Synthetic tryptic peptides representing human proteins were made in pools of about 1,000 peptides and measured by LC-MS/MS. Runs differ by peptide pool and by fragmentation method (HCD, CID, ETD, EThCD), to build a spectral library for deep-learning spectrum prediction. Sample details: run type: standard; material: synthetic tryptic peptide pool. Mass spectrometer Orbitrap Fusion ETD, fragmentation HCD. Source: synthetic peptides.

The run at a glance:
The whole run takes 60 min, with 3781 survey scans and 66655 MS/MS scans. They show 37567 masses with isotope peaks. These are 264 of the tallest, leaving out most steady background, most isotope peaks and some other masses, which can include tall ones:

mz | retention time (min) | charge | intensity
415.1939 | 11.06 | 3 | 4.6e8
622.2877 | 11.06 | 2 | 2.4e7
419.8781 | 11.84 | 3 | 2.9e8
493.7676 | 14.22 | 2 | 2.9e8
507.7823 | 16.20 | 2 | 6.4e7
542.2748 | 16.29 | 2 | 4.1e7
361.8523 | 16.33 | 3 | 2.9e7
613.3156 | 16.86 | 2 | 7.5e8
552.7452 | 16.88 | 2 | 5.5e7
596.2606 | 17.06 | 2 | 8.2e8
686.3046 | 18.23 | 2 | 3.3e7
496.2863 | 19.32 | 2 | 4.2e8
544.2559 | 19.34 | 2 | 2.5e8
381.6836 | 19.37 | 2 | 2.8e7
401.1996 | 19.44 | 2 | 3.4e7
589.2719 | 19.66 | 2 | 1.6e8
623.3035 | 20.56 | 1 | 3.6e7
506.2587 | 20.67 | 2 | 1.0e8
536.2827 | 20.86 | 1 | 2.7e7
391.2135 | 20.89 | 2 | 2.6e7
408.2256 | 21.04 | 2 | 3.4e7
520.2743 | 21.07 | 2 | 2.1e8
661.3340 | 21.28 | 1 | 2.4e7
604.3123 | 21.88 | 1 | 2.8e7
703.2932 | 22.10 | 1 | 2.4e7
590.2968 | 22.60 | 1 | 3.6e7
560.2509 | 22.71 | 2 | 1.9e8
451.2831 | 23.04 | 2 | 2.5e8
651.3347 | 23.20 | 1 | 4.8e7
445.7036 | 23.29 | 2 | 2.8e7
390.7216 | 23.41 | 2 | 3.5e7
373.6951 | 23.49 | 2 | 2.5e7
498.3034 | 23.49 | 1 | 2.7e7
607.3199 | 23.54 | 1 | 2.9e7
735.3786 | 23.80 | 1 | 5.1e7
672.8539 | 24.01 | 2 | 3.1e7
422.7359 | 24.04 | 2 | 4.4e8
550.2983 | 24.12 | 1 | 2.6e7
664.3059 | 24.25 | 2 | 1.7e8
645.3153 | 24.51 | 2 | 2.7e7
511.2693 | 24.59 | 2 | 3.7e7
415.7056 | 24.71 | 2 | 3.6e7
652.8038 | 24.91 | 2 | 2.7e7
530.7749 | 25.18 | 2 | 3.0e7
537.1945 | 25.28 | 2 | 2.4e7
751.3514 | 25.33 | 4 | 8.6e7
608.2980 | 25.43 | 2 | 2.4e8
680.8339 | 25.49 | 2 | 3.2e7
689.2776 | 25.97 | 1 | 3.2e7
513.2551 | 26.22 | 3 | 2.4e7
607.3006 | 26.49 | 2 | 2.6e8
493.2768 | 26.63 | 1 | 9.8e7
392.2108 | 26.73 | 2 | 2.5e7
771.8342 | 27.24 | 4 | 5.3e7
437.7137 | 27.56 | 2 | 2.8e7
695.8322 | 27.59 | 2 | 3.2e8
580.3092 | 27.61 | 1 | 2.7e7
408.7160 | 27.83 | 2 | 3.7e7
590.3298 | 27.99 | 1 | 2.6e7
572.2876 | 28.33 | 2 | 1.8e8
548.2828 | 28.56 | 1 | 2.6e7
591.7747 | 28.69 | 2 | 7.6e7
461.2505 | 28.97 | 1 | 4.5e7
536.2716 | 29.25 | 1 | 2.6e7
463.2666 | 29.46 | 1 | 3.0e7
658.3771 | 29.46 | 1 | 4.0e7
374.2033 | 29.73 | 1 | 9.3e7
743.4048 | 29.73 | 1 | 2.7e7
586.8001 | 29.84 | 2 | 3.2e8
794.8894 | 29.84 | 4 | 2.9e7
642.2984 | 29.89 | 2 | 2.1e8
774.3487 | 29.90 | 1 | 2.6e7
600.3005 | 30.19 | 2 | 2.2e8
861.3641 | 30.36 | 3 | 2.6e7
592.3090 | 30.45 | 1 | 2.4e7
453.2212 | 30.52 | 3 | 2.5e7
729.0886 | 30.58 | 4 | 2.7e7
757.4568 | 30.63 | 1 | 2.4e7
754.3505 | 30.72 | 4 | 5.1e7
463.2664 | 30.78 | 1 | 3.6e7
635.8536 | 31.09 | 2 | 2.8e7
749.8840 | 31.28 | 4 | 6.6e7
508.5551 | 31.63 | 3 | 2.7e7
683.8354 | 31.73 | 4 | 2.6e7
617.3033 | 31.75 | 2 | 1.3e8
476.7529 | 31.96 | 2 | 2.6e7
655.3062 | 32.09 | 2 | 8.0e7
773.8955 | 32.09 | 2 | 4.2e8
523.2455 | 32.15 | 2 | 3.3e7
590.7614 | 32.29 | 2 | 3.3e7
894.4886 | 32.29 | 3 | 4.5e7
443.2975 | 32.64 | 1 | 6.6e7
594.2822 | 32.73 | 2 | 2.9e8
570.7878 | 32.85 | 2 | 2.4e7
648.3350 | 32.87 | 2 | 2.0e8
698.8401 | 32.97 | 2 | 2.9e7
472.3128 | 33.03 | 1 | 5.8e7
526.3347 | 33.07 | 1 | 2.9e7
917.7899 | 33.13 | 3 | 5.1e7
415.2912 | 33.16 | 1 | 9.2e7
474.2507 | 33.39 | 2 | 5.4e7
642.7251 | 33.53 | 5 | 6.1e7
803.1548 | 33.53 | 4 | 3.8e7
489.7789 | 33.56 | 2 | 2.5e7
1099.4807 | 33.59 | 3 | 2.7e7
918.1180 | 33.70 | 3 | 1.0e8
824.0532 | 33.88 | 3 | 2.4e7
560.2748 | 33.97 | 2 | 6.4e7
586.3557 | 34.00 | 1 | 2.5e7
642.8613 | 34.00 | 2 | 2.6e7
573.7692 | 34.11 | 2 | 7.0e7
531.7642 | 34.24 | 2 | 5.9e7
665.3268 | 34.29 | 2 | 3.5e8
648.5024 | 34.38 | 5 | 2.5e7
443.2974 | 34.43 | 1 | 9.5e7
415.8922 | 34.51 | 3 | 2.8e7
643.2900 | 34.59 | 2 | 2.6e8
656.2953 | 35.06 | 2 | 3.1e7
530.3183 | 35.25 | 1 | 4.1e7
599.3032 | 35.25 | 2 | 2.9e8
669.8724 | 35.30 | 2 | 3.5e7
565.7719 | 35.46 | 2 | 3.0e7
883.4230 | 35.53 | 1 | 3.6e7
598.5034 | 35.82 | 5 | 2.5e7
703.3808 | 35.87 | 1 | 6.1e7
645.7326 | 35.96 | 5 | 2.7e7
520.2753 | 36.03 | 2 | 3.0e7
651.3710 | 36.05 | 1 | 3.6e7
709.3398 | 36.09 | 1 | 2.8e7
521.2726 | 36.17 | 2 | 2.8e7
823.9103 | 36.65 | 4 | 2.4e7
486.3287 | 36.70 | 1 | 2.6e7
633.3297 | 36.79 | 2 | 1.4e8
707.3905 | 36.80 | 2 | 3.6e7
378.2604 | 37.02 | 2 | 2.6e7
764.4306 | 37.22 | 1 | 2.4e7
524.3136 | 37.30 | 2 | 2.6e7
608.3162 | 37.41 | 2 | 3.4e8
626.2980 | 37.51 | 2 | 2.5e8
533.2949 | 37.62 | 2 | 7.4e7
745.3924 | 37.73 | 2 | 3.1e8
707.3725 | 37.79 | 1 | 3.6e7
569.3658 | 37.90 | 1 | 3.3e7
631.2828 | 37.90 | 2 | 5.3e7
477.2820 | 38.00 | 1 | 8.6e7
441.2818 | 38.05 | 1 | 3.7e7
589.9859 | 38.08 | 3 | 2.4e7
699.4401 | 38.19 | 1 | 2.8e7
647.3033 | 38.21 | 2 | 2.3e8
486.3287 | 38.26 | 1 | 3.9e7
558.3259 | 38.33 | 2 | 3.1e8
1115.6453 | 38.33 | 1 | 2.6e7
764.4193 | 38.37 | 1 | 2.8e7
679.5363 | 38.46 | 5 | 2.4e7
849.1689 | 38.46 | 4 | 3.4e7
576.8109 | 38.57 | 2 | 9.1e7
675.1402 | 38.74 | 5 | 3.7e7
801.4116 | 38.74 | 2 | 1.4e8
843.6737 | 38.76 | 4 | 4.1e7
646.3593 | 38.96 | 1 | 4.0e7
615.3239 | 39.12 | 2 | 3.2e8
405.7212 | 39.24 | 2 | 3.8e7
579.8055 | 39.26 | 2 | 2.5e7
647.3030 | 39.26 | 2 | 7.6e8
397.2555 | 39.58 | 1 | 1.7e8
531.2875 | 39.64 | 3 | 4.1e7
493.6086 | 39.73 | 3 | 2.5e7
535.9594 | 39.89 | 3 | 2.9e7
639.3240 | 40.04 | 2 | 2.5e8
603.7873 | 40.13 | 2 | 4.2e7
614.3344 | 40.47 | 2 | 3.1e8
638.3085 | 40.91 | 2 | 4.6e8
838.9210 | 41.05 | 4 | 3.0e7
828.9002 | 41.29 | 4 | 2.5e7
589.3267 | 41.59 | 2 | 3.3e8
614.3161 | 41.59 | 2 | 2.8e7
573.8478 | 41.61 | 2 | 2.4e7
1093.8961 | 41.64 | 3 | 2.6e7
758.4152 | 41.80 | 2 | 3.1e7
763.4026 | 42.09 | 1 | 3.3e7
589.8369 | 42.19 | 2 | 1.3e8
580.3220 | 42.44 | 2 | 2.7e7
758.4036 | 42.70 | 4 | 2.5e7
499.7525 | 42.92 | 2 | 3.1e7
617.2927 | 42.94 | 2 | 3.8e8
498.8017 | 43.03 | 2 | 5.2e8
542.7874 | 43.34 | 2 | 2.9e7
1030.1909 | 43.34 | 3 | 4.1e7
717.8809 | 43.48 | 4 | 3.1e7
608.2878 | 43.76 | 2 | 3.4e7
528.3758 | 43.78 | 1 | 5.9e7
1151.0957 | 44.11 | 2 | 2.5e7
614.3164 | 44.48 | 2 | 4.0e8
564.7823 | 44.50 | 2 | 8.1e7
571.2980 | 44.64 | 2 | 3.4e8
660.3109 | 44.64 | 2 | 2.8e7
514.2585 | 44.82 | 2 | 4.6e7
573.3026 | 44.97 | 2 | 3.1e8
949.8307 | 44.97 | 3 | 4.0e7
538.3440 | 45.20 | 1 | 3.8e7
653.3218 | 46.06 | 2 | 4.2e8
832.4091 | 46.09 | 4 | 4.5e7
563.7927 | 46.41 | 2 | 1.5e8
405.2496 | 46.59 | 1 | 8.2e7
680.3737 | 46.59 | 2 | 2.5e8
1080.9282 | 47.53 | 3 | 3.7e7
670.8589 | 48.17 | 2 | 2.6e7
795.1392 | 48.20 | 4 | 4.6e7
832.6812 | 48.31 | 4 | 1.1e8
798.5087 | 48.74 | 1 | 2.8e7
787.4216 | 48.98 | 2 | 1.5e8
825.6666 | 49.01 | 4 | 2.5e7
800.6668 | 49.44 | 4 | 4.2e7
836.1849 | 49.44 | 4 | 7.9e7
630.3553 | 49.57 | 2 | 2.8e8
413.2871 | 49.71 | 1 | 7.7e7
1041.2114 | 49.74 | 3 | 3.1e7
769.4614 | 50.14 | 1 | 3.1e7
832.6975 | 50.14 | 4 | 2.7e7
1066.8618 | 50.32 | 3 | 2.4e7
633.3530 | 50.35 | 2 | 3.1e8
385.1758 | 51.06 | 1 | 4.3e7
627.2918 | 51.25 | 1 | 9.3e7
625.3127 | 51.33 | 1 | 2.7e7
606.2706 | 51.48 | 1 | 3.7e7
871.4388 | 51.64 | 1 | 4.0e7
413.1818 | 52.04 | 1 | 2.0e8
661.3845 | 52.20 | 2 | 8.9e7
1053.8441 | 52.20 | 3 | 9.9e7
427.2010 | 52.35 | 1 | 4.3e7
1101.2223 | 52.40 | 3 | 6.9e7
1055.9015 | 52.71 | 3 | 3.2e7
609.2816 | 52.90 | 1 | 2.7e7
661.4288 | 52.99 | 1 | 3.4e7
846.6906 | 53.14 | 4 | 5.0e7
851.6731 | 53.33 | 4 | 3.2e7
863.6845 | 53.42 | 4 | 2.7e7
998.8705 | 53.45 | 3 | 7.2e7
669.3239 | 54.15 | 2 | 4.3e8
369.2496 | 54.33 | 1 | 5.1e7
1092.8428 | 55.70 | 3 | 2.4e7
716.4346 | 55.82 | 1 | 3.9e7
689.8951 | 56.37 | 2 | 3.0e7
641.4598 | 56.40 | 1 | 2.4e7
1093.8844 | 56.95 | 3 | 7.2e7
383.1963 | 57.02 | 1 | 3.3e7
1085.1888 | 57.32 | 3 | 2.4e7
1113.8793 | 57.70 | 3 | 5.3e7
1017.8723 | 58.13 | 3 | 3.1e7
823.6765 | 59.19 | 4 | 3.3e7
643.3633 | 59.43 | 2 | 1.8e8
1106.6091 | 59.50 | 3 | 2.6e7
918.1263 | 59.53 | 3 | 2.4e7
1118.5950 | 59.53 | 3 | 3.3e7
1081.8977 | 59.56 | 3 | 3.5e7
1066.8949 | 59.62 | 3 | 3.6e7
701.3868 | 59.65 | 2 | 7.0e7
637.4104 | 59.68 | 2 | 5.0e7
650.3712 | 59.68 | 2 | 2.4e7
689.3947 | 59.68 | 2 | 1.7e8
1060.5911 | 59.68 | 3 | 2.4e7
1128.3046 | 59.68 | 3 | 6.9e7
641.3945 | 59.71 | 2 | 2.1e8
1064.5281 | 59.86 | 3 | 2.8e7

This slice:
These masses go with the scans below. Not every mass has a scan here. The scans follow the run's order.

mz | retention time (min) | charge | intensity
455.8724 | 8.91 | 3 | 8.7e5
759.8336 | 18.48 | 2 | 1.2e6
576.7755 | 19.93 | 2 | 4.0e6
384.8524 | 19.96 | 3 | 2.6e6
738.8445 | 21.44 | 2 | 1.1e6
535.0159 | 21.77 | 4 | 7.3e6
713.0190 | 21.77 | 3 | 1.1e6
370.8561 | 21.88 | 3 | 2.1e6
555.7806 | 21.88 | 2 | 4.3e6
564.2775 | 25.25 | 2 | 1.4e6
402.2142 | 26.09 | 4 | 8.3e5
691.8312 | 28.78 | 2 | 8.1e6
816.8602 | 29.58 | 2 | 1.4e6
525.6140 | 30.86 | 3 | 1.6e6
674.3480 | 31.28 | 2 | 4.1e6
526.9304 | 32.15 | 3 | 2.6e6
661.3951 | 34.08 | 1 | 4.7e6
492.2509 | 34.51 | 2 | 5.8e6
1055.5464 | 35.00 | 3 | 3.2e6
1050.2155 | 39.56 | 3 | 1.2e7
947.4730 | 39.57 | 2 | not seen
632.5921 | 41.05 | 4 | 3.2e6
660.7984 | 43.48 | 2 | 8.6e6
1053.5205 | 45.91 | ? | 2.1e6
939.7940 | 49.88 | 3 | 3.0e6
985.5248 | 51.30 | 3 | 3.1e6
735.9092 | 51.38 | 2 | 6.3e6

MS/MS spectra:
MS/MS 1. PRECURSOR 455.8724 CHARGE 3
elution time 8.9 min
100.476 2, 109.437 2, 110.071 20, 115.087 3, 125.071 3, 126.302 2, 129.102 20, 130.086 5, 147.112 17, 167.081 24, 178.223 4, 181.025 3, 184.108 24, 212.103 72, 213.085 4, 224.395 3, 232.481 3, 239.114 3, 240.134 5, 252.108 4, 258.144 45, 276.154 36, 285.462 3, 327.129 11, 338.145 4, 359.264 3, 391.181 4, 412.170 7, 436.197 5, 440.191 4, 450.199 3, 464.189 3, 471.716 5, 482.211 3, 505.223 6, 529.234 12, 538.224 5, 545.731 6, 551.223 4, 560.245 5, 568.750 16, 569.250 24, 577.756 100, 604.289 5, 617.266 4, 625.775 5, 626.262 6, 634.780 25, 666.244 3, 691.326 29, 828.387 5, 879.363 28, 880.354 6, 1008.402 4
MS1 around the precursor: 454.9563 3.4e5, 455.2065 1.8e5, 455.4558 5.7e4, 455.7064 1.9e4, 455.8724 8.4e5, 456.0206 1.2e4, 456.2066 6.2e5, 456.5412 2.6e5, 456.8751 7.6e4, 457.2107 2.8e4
Sequence: PNPDNHSVNDEK (0.99)
Assigned peaks: 110.071 = Imm-H | 129.102 = y1-H2O | 130.086 = y1-NH3 | 147.112 = y1 | 184.108 = a2 | 212.103 = b2 | 213.085 = internal PD | 252.108 = internal NH | 258.144 = y2-H2O | 276.154 = y2 | 327.129 = internal NPD | 338.145 = b6 2+ | 391.181 = y3 | 450.199 = precursor-NH3 3+ | 464.189 = internal PDNH | 471.716 = y8 2+ | 505.223 = y4 | 529.234 = y9 2+ | 538.224 = b5 | 545.731 = b10 2+ | 551.223 = internal PDNHS | 568.750 = y10-H2O 2+ | 569.250 = y10-NH3 2+ | 577.756 = y10 2+ | 604.289 = y5 | 625.775 = y11-H2O 2+ | 626.262 = y11-NH3 2+ | 634.780 = y11 2+ | 691.326 = y6 | 828.387 = y7

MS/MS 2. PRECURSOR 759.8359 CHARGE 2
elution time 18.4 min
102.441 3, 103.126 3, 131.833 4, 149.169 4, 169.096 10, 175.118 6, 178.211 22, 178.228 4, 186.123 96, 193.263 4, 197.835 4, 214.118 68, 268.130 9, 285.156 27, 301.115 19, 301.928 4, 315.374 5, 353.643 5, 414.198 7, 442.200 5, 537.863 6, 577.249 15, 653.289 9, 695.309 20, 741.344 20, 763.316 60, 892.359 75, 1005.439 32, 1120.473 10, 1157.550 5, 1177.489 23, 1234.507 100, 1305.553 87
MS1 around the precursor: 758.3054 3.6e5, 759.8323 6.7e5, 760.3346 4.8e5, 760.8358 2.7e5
Sequence: NVAGGDIEGENC[Carbamidomethyl]GAR (0.99)
Assigned peaks: 175.118 = y1 | 186.123 = a2 | 214.118 = b2 | 268.130 = b3-NH3 | 285.156 = b3 | 301.115 = internal GEN | 577.249 = y5 | 653.289 = y13 2+ | 763.316 = y7 | 892.359 = y8 | 1005.439 = y9 | 1120.473 = y10 | 1177.489 = y11 | 1234.507 = y12 | 1305.553 = y13

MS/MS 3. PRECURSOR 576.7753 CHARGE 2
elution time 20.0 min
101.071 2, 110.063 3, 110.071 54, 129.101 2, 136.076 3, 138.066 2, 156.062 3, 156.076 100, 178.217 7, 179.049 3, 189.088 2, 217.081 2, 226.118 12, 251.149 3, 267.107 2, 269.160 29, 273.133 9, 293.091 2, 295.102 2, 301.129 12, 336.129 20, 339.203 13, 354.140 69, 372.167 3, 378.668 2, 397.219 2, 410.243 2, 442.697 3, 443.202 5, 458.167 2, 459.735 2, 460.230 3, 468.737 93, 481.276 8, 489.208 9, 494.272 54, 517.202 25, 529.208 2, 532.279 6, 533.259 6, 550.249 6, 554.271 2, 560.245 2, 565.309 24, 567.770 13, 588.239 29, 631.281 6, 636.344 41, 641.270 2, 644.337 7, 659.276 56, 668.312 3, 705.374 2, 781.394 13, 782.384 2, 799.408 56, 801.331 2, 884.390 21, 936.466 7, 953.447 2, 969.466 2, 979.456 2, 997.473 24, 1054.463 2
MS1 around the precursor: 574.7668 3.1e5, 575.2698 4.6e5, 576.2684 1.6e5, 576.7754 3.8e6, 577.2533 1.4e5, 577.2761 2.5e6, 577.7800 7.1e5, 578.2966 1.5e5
Sequence: SEHYAAPQLH (0.99)
Assigned peaks: 101.071 = Imm-Q | 110.071 = Imm-H | 136.076 = Imm-Y | 138.066 = y1-H2O | 156.076 = y1 | 189.088 = a2 | 217.081 = b2 | 226.118 = internal PQ | 251.149 = y2-H2O | 267.107 = internal EH | 269.160 = y2 | 273.133 = internal HY-CO | 301.129 = internal HY | 336.129 = b3-H2O | 339.203 = internal PQL | 354.140 = b3 | 372.167 = internal HYA | 378.668 = b7 2+ | 397.219 = y3 | 410.243 = internal APQL | 442.697 = b8 2+ | 443.202 = internal HYAA | 468.737 = y8 2+ | 489.208 = a4 | 494.272 = y4 | 517.202 = b4 | 533.259 = y9 2+ | 560.245 = a5 | 565.309 = y5 | 567.770 = precursor-H2O 2+ | 588.239 = b5 | 631.281 = a6 | 636.344 = y6 | 641.270 = b6-H2O | 659.276 = b6 | 782.384 = y7-NH3 | 799.408 = y7 | 884.390 = b8 | 936.466 = y8 | 969.466 = a9 | 979.456 = b9-H2O | 997.473 = b9

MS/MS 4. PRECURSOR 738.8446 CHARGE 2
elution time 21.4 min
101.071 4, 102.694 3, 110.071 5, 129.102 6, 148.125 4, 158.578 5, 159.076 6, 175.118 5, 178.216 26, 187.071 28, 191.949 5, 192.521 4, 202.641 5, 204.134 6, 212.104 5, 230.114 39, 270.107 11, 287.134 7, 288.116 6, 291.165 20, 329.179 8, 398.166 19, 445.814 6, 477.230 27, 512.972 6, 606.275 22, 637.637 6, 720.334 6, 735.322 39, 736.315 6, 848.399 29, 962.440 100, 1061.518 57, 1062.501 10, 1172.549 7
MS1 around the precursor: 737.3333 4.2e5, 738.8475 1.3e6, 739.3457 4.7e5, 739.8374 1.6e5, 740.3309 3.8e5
Sequence: GETQVNLEEGESGK (0.99)
Assigned peaks: 101.071 = Imm-Q | 129.102 = y1-H2O | 159.076 = a2 | 187.071 = b2 | 204.134 = y2 | 212.104 = internal TQ-H2O | 230.114 = internal TQ | 270.107 = b3-H2O | 288.116 = b3 | 291.165 = y3 | 329.179 = internal TQV | 398.166 = b4-H2O | 477.230 = y5 | 606.275 = y6 | 735.322 = y7 | 736.315 = y7 iso1 | 848.399 = y8 | 962.440 = y9 | 1061.518 = y10 | 1172.549 = y11-NH3

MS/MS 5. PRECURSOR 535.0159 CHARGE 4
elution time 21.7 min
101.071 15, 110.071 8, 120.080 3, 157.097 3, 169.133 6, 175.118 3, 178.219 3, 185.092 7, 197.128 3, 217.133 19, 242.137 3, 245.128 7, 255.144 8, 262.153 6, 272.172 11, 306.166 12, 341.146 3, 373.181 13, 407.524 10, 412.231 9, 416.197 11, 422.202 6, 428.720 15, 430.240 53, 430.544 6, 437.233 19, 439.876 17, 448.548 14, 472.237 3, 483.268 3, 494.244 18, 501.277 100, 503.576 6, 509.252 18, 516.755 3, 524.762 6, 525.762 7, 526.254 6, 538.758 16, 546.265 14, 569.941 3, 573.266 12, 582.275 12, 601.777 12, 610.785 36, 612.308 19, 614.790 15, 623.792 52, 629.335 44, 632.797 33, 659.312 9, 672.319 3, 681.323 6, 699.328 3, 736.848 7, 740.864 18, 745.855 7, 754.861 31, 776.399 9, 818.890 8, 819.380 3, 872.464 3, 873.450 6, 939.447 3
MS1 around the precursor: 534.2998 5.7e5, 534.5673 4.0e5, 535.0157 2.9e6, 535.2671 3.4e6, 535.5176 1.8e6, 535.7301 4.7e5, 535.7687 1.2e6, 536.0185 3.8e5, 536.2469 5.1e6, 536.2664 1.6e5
Sequence: PSSSLSSGHVHSTPFQAGTPR (0.99)
Assigned peaks: 101.071 = Imm-Q | 110.071 = Imm-H | 120.080 = Imm-F | 157.097 = a2 | 175.118 = y1 | 185.092 = b2 | 217.133 = internal PF-CO | 242.137 = y5-H2O 2+ | 245.128 = internal PF | 255.144 = y2-NH3 | 272.172 = y2 | 306.166 = y6-H2O 2+ | 341.146 = b4-H2O | 373.181 = internal PFQ | 412.231 = y4-H2O | 422.202 = b13 3+ | 428.720 = y8-NH3 2+ | 430.240 = y4 | 437.233 = y8 2+ | 472.237 = b5 | 483.268 = y5-H2O | 501.277 = y5 | 503.576 = b15 3+ | 538.758 = b11 2+ | 546.265 = b16 3+ | 569.941 = b17 3+ | 573.266 = b12-H2O 2+ | 582.275 = b12 2+ | 612.308 = y6-NH3 | 623.792 = b13-H2O 2+ | 629.335 = y6 | 632.797 = b13 2+ | 672.319 = b14-H2O 2+ | 681.323 = b14 2+ | 745.855 = b15-H2O 2+ | 754.861 = b15 2+ | 776.399 = y7 | 818.890 = b16 2+ | 819.380 = b16 2+ iso1 | 873.450 = y8 | 939.447 = b10

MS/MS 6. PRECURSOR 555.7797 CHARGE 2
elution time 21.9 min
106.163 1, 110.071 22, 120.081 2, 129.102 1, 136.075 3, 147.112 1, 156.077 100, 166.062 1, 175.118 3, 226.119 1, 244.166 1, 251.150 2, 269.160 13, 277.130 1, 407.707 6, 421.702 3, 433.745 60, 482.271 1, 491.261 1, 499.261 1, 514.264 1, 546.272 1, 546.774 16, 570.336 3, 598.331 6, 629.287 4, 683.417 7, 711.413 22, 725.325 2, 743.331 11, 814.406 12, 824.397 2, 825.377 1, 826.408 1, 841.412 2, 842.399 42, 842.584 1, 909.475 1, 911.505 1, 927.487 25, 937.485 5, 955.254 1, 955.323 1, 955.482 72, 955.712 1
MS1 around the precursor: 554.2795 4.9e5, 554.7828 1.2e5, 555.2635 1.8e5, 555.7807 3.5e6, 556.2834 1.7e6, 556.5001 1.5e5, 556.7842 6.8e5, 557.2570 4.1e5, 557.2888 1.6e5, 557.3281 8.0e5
Sequence: EDIRDNVIH (0.99)
Assigned peaks: 110.071 = Imm-H | 156.077 = y1 | 251.150 = y2-H2O | 269.160 = y2 | 421.702 = b7 2+ | 433.745 = y7 2+ | 482.271 = y4 | 491.261 = y8 2+ | 499.261 = internal IRDN | 514.264 = b4 | 546.774 = precursor-H2O 2+ | 629.287 = b5 | 725.325 = b6-H2O | 743.331 = b6 | 814.406 = a7 | 825.377 = b7-NH3 | 842.399 = b7 | 927.487 = a8 | 955.482 = b8

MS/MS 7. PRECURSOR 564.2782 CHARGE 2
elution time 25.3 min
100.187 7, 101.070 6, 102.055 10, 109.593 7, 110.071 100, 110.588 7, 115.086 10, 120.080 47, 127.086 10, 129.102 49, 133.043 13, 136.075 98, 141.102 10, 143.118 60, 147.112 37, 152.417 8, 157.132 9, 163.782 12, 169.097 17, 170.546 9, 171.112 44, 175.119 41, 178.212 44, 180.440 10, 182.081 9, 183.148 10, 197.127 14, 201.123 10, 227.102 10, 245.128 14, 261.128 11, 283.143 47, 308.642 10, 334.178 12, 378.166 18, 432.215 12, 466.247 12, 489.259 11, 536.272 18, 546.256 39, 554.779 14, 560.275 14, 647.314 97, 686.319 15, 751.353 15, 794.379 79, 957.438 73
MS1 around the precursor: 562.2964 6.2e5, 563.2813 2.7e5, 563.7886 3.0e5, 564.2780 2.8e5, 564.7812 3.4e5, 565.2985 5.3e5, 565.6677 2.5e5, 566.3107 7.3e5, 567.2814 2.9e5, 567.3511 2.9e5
Sequence: AVYFSQAEGR (0.99)
Assigned peaks: 101.070 = Imm-Q | 102.055 = Imm-E | 120.080 = Imm-F | 136.075 = Imm-Y | 143.118 = a2 | 171.112 = b2 | 175.119 = y1 | 334.178 = b3 | 432.215 = y4 | 560.275 = y5 | 647.314 = y6 | 794.379 = y7 | 957.438 = y8

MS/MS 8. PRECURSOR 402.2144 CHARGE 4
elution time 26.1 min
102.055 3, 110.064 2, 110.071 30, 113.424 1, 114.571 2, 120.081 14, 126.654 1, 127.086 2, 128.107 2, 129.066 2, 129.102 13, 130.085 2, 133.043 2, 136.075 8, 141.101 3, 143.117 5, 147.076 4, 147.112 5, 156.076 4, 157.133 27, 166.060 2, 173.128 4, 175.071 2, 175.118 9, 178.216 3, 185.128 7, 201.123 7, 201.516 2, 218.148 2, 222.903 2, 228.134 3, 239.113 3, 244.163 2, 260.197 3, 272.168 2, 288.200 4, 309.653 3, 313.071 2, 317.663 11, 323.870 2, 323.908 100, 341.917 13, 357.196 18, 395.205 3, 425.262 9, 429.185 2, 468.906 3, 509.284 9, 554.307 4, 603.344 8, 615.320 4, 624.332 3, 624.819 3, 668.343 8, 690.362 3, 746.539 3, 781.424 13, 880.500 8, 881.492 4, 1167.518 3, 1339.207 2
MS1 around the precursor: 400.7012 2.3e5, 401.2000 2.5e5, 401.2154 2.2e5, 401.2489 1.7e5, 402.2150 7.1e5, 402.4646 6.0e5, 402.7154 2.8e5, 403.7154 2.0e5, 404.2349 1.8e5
Sequence: ALSSETHVNLEHLR (0.99)
Assigned peaks: 102.055 = Imm-E | 110.071 = Imm-H | 157.133 = a2 | 175.118 = y1 | 185.128 = b2 | 244.163 = a3 | 272.168 = b3 | 288.200 = y2 | 425.262 = y3 | 509.284 = y8 2+ | 554.307 = y4 | 615.320 = y10-H2O 2+ | 624.332 = y10 2+ | 781.424 = y6 | 880.500 = y7 | 881.492 = y7 iso1

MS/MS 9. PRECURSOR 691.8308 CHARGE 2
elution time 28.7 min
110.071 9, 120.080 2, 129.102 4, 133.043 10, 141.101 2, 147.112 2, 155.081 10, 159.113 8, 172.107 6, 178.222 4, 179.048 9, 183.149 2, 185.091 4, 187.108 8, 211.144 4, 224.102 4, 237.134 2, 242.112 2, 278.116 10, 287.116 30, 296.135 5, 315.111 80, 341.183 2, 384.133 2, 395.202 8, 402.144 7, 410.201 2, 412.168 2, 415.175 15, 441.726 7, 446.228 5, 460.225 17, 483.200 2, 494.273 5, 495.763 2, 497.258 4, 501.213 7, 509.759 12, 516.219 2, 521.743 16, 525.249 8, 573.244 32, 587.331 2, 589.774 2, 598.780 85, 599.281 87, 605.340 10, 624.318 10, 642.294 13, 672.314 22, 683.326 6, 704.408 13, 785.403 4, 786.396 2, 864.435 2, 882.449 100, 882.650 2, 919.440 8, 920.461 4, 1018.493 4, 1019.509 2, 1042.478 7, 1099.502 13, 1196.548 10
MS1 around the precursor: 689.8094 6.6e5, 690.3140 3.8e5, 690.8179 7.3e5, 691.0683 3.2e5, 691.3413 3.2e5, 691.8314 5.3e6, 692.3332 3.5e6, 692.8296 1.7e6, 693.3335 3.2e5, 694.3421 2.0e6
Sequence: VSPGC[Carbamidomethyl]PIVGTHVC[Carbamidomethyl] (0.99)
Assigned peaks: 110.071 = Imm-H | 133.043 = Imm-C(cam) | 155.081 = internal PG | 159.113 = a2 | 179.048 = y1 | 183.149 = internal PI-CO | 185.091 = internal SP | 187.108 = b2 | 211.144 = internal PI | 224.102 = internal SPG-H2O | 237.134 = internal HV | 242.112 = internal SPG | 278.116 = y2 | 296.135 = internal GTH | 315.111 = internal PGC[Carbamidomethyl] | 341.183 = b4 | 395.202 = internal VGTH | 402.144 = internal SPGC[Carbamidomethyl] | 412.168 = internal PGC[Carbamidomethyl]P | 415.175 = y3 | 441.726 = y8 2+ | 483.200 = b5-H2O | 501.213 = b5 | 516.219 = y4 | 521.743 = y9 2+ | 525.249 = internal PGC[Carbamidomethyl]PI | 573.244 = y5 | 589.774 = y11-H2O 2+ | 598.780 = y11 2+ | 599.281 = y11 2+ iso1 | 605.340 = internal PIVGTH | 624.318 = internal PGC[Carbamidomethyl]PIV | 642.294 = y12 2+ | 672.314 = y6 | 683.326 = precursor-NH3 2+ | 785.403 = y7 | 786.396 = y7 iso1 | 864.435 = y8-H2O | 882.449 = y8 | 1042.478 = y9 | 1099.502 = y10 | 1196.548 = y11

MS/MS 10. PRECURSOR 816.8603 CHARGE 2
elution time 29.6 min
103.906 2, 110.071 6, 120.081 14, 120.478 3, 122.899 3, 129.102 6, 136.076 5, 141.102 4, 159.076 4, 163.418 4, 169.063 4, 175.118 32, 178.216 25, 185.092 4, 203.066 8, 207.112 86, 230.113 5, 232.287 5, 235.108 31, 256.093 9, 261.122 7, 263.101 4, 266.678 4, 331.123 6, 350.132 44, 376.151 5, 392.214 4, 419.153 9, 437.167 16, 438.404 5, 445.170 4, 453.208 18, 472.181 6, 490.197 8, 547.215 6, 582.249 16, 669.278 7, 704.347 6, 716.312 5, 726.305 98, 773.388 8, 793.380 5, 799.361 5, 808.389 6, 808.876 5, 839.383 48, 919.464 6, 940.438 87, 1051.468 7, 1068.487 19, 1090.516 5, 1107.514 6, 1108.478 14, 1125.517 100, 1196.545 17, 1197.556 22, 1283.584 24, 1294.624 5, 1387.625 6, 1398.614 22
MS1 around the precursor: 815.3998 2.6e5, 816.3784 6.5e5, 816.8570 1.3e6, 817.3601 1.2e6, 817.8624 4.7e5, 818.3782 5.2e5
Sequence: SFDSAGQTLGSEYDR (0.99)
Assigned peaks: 120.081 = Imm-F | 136.076 = Imm-Y | 159.076 = internal SA | 175.118 = y1 | 203.066 = internal DS | 207.112 = a2 | 230.113 = internal QT | 235.108 = b2 | 263.101 = internal FD | 331.123 = internal DSAG | 350.132 = b3 | 419.153 = b4-H2O | 437.167 = b4 | 453.208 = y3 | 490.197 = b5-H2O | 547.215 = b6-H2O | 582.249 = y4 | 669.278 = y5 | 726.305 = y6 | 839.383 = y7 | 940.438 = y8 | 1051.468 = b11 | 1068.487 = y9 | 1107.514 = y10-H2O | 1108.478 = y10-NH3 | 1125.517 = y10 | 1196.545 = y11 | 1197.556 = y11 iso1 | 1283.584 = y12 | 1398.614 = y13

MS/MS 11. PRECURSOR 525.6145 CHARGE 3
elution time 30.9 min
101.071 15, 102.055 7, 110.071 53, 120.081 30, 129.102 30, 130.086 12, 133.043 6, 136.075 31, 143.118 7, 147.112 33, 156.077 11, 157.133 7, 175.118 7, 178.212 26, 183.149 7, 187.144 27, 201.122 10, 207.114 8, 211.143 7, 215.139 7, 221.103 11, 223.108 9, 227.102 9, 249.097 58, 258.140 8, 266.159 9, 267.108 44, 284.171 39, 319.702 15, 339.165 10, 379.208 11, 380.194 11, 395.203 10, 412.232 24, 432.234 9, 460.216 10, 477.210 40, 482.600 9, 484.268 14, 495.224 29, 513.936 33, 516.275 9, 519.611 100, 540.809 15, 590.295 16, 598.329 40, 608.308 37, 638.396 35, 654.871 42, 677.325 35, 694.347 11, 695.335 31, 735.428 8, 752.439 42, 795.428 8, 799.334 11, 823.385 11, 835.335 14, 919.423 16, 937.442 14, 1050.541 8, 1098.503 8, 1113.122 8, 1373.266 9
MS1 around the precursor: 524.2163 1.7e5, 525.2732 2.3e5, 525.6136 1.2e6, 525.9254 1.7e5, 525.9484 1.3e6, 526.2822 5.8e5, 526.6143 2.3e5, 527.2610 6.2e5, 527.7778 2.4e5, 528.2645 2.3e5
Sequence: EHLDLSQNLLQHK (0.99)
Assigned peaks: 101.071 = Imm-Q | 102.055 = a1 | 110.071 = Imm-H | 129.102 = y1-H2O | 130.086 = y1-NH3 | 147.112 = y1 | 201.122 = internal LS | 249.097 = b2-H2O | 266.159 = y2-H2O | 267.108 = b2 | 284.171 = y2 | 319.702 = y5 2+ | 339.165 = b6-H2O 2+ | 379.208 = internal LQH | 380.194 = b3 | 395.203 = y3-NH3 | 412.232 = y3 | 432.234 = y7-NH3 2+ | 460.216 = b8-H2O 2+ | 477.210 = b4-H2O | 482.600 = y12 3+ | 484.268 = y8 2+ | 495.224 = b4 | 519.611 = precursor-H2O 3+ | 540.809 = y9 2+ | 590.295 = b5-H2O | 598.329 = y10 2+ | 608.308 = b5 | 638.396 = y5 | 654.871 = y11 2+ | 677.325 = b6-H2O | 695.335 = b6 | 735.428 = y6-NH3 | 752.439 = y6 | 823.385 = b7 | 919.423 = b8-H2O | 937.442 = b8 | 1050.541 = b9

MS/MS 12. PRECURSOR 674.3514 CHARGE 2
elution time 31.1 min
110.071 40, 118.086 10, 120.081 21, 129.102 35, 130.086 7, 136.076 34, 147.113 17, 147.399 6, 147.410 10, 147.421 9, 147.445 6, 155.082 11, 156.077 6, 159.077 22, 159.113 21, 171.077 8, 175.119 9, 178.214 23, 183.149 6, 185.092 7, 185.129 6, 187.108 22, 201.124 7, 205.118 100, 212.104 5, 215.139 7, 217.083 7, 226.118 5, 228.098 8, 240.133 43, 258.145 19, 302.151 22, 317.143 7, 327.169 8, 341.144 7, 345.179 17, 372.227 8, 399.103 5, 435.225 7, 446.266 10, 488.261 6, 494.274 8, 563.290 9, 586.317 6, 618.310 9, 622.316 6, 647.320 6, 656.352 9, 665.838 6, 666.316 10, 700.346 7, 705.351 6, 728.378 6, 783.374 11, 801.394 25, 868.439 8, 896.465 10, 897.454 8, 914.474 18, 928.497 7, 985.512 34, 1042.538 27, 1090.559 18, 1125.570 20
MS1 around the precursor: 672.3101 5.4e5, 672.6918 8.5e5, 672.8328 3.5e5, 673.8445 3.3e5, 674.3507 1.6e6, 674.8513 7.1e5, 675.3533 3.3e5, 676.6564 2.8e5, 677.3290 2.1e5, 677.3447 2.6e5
Sequence: ASVYAAHTLAGTSV (0.99)
Assigned peaks: 110.071 = Imm-H | 118.086 = y1 | 136.076 = Imm-Y | 159.077 = b2 | 185.129 = internal LA | 187.108 = y2-H2O | 205.118 = y2 | 215.139 = internal TL | 240.133 = b3-H2O | 258.145 = b3 | 317.143 = internal AGTS | 345.179 = y4-H2O | 563.290 = b6 | 586.317 = y12-H2O 2+ | 665.838 = precursor-NH3 2+ | 700.346 = b7 | 783.374 = b8-H2O | 801.394 = b8 | 896.465 = b9-H2O | 897.454 = b9-H2O iso1 | 914.474 = b9 | 985.512 = b10 | 1042.538 = b11 | 1090.559 = y11 | 1125.570 = b12-H2O

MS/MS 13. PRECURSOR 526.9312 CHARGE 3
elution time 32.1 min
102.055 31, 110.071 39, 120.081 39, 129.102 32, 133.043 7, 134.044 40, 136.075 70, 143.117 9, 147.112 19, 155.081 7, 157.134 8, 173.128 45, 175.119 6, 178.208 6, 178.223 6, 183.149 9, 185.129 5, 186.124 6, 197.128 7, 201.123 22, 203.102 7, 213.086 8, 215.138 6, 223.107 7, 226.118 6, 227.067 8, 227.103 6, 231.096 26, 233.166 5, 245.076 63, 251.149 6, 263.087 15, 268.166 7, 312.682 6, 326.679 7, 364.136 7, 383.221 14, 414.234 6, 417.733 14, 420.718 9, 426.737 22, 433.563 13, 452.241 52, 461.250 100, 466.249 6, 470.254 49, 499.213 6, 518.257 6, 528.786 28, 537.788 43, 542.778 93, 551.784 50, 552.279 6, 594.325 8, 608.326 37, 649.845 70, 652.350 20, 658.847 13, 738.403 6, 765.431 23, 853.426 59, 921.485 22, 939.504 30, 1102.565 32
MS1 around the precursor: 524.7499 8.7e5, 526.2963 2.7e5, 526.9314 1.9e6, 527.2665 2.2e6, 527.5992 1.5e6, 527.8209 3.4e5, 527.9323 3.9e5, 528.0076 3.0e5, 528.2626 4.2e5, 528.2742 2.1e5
Sequence: TARHSVLSSYLTED (0.99)
Assigned peaks: 102.055 = Imm-E | 110.071 = Imm-H | 134.044 = y1 | 136.075 = Imm-Y | 155.081 = b2-H2O | 173.128 = internal LS-CO | 197.128 = internal LT-H2O | 201.123 = internal LS | 203.102 = internal TE-CO | 213.086 = internal TE-H2O | 215.138 = internal LT | 231.096 = internal TE | 245.076 = y2-H2O | 263.087 = y2 | 326.679 = b6 2+ | 364.136 = y3 | 383.221 = b7 2+ | 417.733 = b8-H2O 2+ | 426.737 = b8 2+ | 452.241 = internal ARHS | 461.250 = b9-H2O 2+ | 466.249 = b4 | 470.254 = b9 2+ | 542.778 = b10-H2O 2+ | 551.784 = b10 2+ | 552.279 = b10 2+ iso1 | 608.326 = b11 2+ | 649.845 = b12-H2O 2+ | 652.350 = b6 | 658.847 = b12 2+ | 765.431 = b7 | 921.485 = b9-H2O | 939.504 = b9 | 1102.565 = b10

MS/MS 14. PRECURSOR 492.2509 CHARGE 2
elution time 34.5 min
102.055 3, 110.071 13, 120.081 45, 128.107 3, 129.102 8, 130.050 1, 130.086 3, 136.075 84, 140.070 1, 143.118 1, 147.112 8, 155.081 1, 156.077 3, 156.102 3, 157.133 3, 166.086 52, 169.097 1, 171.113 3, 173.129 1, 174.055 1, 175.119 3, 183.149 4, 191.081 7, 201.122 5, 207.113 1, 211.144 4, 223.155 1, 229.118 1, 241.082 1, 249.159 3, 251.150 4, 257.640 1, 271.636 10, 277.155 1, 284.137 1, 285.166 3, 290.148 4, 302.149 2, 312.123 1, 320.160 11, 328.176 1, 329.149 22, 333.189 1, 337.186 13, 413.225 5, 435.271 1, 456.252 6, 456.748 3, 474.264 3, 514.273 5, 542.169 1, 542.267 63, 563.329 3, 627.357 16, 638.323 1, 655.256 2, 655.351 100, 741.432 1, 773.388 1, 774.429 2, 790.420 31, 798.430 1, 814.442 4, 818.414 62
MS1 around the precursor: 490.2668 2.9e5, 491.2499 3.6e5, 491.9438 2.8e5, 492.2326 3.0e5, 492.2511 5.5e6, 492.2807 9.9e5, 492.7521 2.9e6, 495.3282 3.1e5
Sequence: RQQELYF (0.99)
Assigned peaks: 102.055 = Imm-E | 120.081 = Imm-F | 136.075 = Imm-Y | 166.086 = y1 | 249.159 = internal LY-CO | 271.636 = b4 2+ | 277.155 = internal LY | 285.166 = b2 | 328.176 = b5 2+ | 329.149 = y2 | 413.225 = b3 | 514.273 = a4 | 542.267 = b4 | 627.357 = a5 | 638.323 = b5-NH3 | 655.351 = b5 | 790.420 = a6 | 818.414 = b6

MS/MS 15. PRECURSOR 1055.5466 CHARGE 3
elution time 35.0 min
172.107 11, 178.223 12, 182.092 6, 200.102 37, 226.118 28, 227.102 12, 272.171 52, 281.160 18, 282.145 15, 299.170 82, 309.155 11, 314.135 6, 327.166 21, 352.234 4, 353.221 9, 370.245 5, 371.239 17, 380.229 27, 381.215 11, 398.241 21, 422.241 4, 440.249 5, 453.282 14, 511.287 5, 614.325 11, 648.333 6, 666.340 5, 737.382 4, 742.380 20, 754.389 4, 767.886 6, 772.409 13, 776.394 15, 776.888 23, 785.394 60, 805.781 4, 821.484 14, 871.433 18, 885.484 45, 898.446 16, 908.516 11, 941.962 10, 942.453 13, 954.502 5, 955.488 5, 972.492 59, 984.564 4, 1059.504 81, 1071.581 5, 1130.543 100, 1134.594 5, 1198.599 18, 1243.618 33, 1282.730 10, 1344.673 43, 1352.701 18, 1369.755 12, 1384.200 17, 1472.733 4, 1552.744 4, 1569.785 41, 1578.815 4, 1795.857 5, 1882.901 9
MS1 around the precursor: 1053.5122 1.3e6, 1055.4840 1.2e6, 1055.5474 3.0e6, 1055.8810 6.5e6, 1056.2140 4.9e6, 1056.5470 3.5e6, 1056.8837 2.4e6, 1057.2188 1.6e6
Sequence: QAVVPLNKM[Oxidation]TAISPEPQTLASTEQNEVPR (0.99)
Assigned peaks: 172.107 = a2 | 182.092 = b2-H2O | 200.102 = b2 | 226.118 = internal PQ | 227.102 = internal PE | 272.171 = y2 | 281.160 = b3-H2O | 282.145 = b3-NH3 | 299.170 = b3 | 309.155 = internal PQT-H2O | 314.135 = internal SPE | 327.166 = internal PQT | 370.245 = a4 | 371.239 = y3 | 380.229 = b4-H2O | 381.215 = b4-NH3 | 398.241 = b4 | 440.249 = internal PQTL | 453.282 = internal PLNK | 511.287 = internal PQTLA | 614.325 = y5 | 666.340 = internal PEPQTL | 742.380 = y6 | 776.394 = y14-H2O 2+ | 776.888 = y14-NH3 2+ | 785.394 = y14 2+ | 871.433 = y7 | 898.446 = y16 2+ | 941.962 = y17 2+ | 942.453 = y17 2+ iso1 | 1059.504 = y9 | 1130.543 = y10 | 1243.618 = y11 | 1282.730 = b12 | 1344.673 = y12 | 1352.701 = b13-NH3 | 1369.755 = b13 | 1384.200 = y25 2+ | 1472.733 = y13 | 1552.744 = y14-NH3 | 1569.785 = y14 | 1578.815 = b15-NH3 | 1795.857 = y16 | 1882.901 = y17

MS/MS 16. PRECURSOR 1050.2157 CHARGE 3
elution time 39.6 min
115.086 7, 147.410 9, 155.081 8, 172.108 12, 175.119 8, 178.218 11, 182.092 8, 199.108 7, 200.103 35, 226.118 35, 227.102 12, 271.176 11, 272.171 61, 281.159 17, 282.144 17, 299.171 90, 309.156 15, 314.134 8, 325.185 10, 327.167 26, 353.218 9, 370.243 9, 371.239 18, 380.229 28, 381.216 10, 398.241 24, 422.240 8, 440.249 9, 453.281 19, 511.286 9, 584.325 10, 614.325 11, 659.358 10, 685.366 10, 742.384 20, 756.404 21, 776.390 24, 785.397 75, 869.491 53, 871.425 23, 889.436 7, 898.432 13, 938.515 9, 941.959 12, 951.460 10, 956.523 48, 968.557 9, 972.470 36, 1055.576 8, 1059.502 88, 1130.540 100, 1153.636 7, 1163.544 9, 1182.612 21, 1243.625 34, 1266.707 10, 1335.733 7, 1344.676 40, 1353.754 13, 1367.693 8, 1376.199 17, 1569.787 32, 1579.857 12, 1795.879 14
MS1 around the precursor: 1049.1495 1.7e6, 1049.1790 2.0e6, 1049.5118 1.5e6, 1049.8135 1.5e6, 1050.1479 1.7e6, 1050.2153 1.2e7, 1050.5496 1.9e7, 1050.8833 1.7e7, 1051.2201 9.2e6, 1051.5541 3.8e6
Relative to scan 15, the neutral mass is about 15.99 Da lighter. Recurring here: scan 15's y9, y10, y11, y12, y14, y14 2+, y16 and y17 2+. Shifted by that mass, divided by the ion's charge: scan 15's b13 to 1353.754, y25 2+ to 1376.199.
Sequence: QAVVPLNKMTAISPEPQTLASTEQNEVPR (0.99)
Assigned peaks: 172.108 = a2 | 175.119 = y1 | 182.092 = b2-H2O | 199.108 = internal PE-CO | 200.103 = b2 | 226.118 = internal PQ | 227.102 = internal PE | 271.176 = a3 | 272.171 = y2 | 281.159 = b3-H2O | 282.144 = b3-NH3 | 299.171 = b3 | 309.156 = internal PQT-H2O | 314.134 = internal SPE | 325.185 = internal PLN | 327.167 = internal PQT | 370.243 = a4 | 371.239 = y3 | 380.229 = b4-H2O | 381.216 = b4-NH3 | 398.241 = b4 | 440.249 = internal PQTL | 453.281 = internal PLNK | 511.286 = internal PQTLA | 584.325 = internal PLNKM | 614.325 = y5 | 685.366 = internal PLNKMT | 742.384 = y6 | 776.390 = y14-H2O 2+ | 785.397 = y14 2+ | 871.425 = y7 | 889.436 = y16-H2O 2+ | 941.959 = y17 2+ | 972.470 = y8 | 1059.502 = y9 | 1130.540 = y10 | 1153.636 = b11 | 1243.625 = y11 | 1335.733 = b13-H2O | 1344.676 = y12 | 1353.754 = b13 | 1367.693 = y25-NH3 2+ | 1376.199 = y25 2+ | 1569.787 = y14 | 1579.857 = b15 | 1795.879 = y16

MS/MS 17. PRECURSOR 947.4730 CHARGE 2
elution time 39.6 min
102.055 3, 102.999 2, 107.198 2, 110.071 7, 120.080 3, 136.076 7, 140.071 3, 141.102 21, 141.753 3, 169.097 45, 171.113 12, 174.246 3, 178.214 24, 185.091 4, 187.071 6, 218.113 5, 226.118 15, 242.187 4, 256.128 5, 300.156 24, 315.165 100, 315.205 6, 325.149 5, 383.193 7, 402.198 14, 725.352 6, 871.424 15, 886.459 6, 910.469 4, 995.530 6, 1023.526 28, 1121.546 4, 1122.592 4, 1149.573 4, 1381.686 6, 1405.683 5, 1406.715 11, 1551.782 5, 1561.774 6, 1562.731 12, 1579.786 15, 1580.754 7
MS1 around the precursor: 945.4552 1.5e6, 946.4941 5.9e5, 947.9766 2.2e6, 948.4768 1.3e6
Sequence: LGELTMQLHPVADSSPAGA (0.99)
Assigned peaks: 102.055 = Imm-E | 110.071 = Imm-H | 141.102 = internal PA-CO | 169.097 = internal PA | 171.113 = b2 | 185.091 = internal SP | 187.071 = internal GE | 218.113 = y3 | 226.118 = internal PAG | 256.128 = internal SPA | 300.156 = b3 | 315.165 = y4 | 383.193 = internal PVAD | 402.198 = y5 | 871.424 = y10 | 886.459 = b8 | 995.530 = a9 | 1023.526 = b9 | 1121.546 = y12 | 1405.683 = b13 | 1551.782 = a15 | 1561.774 = b15-H2O | 1562.731 = b15-NH3 | 1579.786 = b15

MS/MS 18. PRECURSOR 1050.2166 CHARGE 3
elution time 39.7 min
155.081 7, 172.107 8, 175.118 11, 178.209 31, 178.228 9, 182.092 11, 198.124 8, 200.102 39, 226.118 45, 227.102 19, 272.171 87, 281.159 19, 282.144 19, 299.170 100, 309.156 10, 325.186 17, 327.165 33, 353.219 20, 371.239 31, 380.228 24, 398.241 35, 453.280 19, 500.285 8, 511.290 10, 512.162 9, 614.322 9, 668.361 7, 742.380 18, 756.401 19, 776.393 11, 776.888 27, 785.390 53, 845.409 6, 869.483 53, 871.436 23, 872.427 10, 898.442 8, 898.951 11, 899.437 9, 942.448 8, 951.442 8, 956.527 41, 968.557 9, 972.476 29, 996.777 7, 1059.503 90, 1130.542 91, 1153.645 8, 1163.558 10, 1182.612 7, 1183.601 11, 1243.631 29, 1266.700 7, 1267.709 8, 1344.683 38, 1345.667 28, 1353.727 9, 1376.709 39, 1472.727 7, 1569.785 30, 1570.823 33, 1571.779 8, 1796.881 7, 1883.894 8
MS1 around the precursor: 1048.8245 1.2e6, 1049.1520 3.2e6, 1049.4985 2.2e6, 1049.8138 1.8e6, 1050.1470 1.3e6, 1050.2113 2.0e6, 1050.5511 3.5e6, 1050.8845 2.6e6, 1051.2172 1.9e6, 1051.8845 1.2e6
Same precursor as scan 16 and at about the same time. Shared peaks include scan 16's y7, y8, y9, y10, y11, y12, y14 and y14 2+.
Sequence: QAVVPLNKMTAISPEPQTLASTEQNEVPR (0.99)
Assigned peaks: 172.107 = a2 | 175.118 = y1 | 182.092 = b2-H2O | 198.124 = internal PQ-CO | 200.102 = b2 | 226.118 = internal PQ | 227.102 = internal PE | 272.171 = y2 | 281.159 = b3-H2O | 282.144 = b3-NH3 | 299.170 = b3 | 309.156 = internal PQT-H2O | 325.186 = internal PLN | 327.165 = internal PQT | 371.239 = y3 | 380.228 = b4-H2O | 398.241 = b4 | 453.280 = internal PLNK | 500.285 = y4 | 511.290 = internal PQTLA | 614.322 = y5 | 742.380 = y6 | 776.393 = y14-H2O 2+ | 776.888 = y14-NH3 2+ | 785.390 = y14 2+ | 871.436 = y7 | 872.427 = y7 iso1 | 898.442 = y16 2+ | 898.951 = y16 2+ iso1 | 972.476 = y8 | 1059.503 = y9 | 1130.542 = y10 | 1153.645 = b11 | 1243.631 = y11 | 1344.683 = y12 | 1345.667 = y12 iso1 | 1472.727 = y13 | 1569.785 = y14

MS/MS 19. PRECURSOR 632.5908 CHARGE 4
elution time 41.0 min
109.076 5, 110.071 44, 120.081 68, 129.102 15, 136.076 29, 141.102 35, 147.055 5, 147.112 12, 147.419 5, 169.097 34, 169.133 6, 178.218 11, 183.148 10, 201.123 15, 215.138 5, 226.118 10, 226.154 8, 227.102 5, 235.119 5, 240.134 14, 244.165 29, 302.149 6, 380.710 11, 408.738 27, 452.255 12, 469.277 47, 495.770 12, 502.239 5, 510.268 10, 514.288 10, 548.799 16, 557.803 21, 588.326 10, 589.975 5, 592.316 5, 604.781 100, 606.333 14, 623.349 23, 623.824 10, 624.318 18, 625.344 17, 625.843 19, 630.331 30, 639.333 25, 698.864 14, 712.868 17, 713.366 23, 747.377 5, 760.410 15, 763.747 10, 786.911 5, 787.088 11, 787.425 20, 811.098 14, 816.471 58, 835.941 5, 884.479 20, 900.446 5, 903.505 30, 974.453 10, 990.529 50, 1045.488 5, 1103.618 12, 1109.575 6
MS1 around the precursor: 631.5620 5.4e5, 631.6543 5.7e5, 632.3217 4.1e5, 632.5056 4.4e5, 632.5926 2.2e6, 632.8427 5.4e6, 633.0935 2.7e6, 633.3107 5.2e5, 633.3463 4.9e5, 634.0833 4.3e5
Sequence: PAAGVNIHPVASYFLSSPLHPQPK (0.99)
Assigned peaks: 110.071 = Imm-H | 120.081 = Imm-F | 129.102 = y1-H2O | 136.076 = Imm-Y | 141.102 = a2 | 147.112 = y1 | 169.097 = b2 | 201.123 = internal LS | 226.118 = internal PQ | 226.154 = y2-H2O | 235.119 = internal HP | 240.134 = b3 | 244.165 = y2 | 380.710 = b8 2+ | 408.738 = y7 2+ | 452.255 = y8 2+ | 469.277 = y4 | 495.770 = y9 2+ | 510.268 = b6 | 514.288 = b11 2+ | 548.799 = b12-H2O 2+ | 557.803 = b12 2+ | 606.333 = y5 | 623.349 = b7 | 625.843 = y11 2+ | 630.331 = b13-H2O 2+ | 639.333 = b13 2+ | 698.864 = y12-NH3 2+ | 712.868 = b14 2+ | 713.366 = b14 2+ iso1 | 760.410 = b8 | 787.088 = y22 3+ | 787.425 = y22 3+ iso1 | 816.471 = y7 | 835.941 = y15 2+ | 884.479 = y16 2+ | 903.505 = y8 | 990.529 = y9 | 1103.618 = y10

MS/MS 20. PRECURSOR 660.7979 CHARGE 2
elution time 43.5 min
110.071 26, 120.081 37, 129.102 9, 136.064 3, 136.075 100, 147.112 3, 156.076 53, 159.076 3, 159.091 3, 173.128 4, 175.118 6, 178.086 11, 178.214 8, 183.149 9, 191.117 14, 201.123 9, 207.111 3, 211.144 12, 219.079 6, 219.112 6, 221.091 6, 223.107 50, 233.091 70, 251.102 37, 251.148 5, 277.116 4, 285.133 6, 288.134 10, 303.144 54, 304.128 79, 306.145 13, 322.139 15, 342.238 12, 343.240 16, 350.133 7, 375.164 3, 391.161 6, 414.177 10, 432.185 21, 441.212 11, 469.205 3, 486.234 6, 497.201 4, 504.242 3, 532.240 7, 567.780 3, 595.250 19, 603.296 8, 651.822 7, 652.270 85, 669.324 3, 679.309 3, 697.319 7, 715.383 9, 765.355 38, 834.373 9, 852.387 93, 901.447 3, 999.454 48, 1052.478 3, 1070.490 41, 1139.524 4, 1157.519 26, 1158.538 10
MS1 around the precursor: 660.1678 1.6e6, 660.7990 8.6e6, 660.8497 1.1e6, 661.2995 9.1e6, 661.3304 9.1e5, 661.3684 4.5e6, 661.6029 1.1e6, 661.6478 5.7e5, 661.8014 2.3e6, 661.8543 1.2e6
Sequence: YSAFSLGYEFH (0.99)
Assigned peaks: 110.071 = Imm-H | 120.081 = Imm-F | 136.075 = Imm-Y | 156.076 = y1 | 159.076 = internal SA | 173.128 = internal SL-CO | 191.117 = internal AF-CO | 201.123 = internal SL | 219.112 = internal AF | 221.091 = internal GY | 223.107 = a2 | 233.091 = b2-H2O | 251.102 = b2 | 277.116 = internal EF | 285.133 = y2-H2O | 288.134 = internal SAF-H2O | 303.144 = y2 | 304.128 = b3-H2O | 306.145 = internal SAF | 322.139 = b3 | 350.133 = internal GYE | 414.177 = y3-H2O | 432.185 = y3 | 441.212 = a4 | 469.205 = b4 | 497.201 = internal GYEF | 595.250 = y4 | 652.270 = y5 | 669.324 = b6 | 765.355 = y6 | 834.373 = y7-H2O | 852.387 = y7 | 999.454 = y8 | 1052.478 = y9-H2O | 1070.490 = y9 | 1157.519 = y10 | 1158.538 = y10 iso1

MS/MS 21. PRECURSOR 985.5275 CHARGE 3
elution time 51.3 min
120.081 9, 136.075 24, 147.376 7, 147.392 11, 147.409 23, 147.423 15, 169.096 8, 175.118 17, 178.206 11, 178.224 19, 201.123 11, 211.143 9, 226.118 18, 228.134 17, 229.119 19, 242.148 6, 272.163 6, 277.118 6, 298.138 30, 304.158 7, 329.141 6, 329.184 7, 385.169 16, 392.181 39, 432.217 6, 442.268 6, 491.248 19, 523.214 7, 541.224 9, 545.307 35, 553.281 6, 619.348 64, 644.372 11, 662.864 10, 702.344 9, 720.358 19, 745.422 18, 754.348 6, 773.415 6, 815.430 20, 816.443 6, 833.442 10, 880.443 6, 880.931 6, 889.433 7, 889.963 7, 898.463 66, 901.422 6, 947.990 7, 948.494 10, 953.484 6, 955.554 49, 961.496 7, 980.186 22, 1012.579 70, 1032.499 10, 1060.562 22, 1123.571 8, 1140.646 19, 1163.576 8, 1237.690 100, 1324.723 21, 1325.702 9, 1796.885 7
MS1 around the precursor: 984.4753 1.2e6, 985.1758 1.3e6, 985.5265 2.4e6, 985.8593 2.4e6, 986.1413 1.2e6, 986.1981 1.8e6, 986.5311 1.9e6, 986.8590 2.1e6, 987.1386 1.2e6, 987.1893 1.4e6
Sequence: DLYVQTLQVVPAESSSPQGPLTVLQER (0.90)
Assigned peaks: 136.075 = Imm-Y | 169.096 = internal PA | 175.118 = y1 | 201.123 = a2 | 211.143 = internal PL | 226.118 = internal PQ | 228.134 = internal VQ | 229.119 = b2 | 242.148 = internal LQ | 298.138 = internal PAE | 304.158 = y2 | 329.184 = internal VQT | 385.169 = internal PAES | 392.181 = b3 | 432.217 = y3 | 442.268 = internal VQTL | 491.248 = b4 | 545.307 = y4 | 619.348 = y11 2+ | 644.372 = y5 | 662.864 = y12 2+ | 702.344 = b6-H2O | 720.358 = b6 | 745.422 = y6 | 815.430 = b7-H2O | 816.443 = b7-H2O iso1 | 833.442 = b7 | 889.963 = y17-NH3 2+ | 898.463 = y17 2+ | 947.990 = y18 2+ | 948.494 = y18 2+ iso1 | 955.554 = y8 | 961.496 = b8 | 1012.579 = y9 | 1060.562 = b9 | 1140.646 = y10 | 1237.690 = y11 | 1324.723 = y12 | 1796.885 = b17-H2O

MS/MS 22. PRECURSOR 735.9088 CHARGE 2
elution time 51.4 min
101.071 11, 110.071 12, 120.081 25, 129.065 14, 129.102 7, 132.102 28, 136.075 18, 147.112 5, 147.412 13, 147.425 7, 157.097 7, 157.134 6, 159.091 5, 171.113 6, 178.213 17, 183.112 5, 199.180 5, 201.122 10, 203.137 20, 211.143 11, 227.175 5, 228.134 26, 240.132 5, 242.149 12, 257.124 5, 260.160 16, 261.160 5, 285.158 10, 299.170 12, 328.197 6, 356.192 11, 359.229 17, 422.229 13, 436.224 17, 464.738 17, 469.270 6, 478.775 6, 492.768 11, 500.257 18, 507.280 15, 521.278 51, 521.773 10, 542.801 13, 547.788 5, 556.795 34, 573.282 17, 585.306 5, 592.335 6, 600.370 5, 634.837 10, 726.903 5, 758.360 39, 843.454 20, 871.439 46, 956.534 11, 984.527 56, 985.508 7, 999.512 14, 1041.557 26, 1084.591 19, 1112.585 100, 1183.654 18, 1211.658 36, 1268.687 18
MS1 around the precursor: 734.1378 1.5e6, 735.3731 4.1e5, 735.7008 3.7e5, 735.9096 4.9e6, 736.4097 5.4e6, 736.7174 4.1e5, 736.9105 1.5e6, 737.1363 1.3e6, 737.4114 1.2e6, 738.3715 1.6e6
Sequence: ADRMVGQILGAVGAL (0.99)
Assigned peaks: 101.071 = Imm-Q | 129.065 = internal GA | 129.102 = internal VG-CO | 132.102 = y1 | 157.097 = internal VG | 171.113 = internal LG | 199.180 = internal IL-CO | 203.137 = y2 | 227.175 = internal IL | 228.134 = internal GAV | 242.149 = y3-H2O | 260.160 = y3 | 261.160 = y3 iso1 | 285.158 = internal VGQ | 299.170 = internal GQI | 359.229 = y4 | 436.224 = b8 2+ | 492.768 = b9 2+ | 521.278 = b10 2+ | 521.773 = b10 2+ iso1 | 547.788 = b11-H2O 2+ | 556.795 = b11 2+ | 573.282 = b5 | 600.370 = y7 | 634.837 = b13 2+ | 726.903 = precursor-H2O 2+ | 758.360 = b7 | 843.454 = a8 | 871.439 = b8 | 956.534 = a9 | 984.527 = b9 | 1041.557 = b10 | 1084.591 = a11 | 1112.585 = b11 | 1183.654 = a12 | 1211.658 = b12 | 1268.687 = b13

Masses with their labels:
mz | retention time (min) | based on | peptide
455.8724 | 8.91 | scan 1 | PNPDNHSVNDEK
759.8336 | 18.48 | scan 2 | NVAGGDIEGENC[Carbamidomethyl]GAR
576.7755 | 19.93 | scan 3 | SEHYAAPQLH
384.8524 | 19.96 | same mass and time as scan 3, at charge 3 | SEHYAAPQLH
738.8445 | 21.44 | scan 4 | GETQVNLEEGESGK
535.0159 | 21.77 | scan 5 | PSSSLSSGHVHSTPFQAGTPR
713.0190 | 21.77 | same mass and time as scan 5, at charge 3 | PSSSLSSGHVHSTPFQAGTPR
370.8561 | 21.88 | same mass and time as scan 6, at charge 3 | EDIRDNVIH
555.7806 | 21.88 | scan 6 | EDIRDNVIH
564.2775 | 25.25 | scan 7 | AVYFSQAEGR
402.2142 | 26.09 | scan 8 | ALSSETHVNLEHLR
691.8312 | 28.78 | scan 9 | VSPGC[Carbamidomethyl]PIVGTHVC[Carbamidomethyl]
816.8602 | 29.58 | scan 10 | SFDSAGQTLGSEYDR
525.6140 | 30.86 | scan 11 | EHLDLSQNLLQHK
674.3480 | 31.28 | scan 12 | ASVYAAHTLAGTSV
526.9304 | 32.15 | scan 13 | TARHSVLSSYLTED
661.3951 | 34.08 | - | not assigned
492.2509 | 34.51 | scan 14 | RQQELYF
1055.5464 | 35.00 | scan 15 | QAVVPLNKM[Oxidation]TAISPEPQTLASTEQNEVPR
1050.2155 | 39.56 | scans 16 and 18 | QAVVPLNKMTAISPEPQTLASTEQNEVPR
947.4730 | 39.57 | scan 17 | LGELTMQLHPVADSSPAGA
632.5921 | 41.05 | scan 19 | PAAGVNIHPVASYFLSSPLHPQPK
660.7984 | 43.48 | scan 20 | YSAFSLGYEFH
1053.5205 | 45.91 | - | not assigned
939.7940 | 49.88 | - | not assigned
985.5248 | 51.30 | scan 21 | DLYVQTLQVVPAESSSPQGPLTVLQER
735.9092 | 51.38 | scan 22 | ADRMVGQILGAVGAL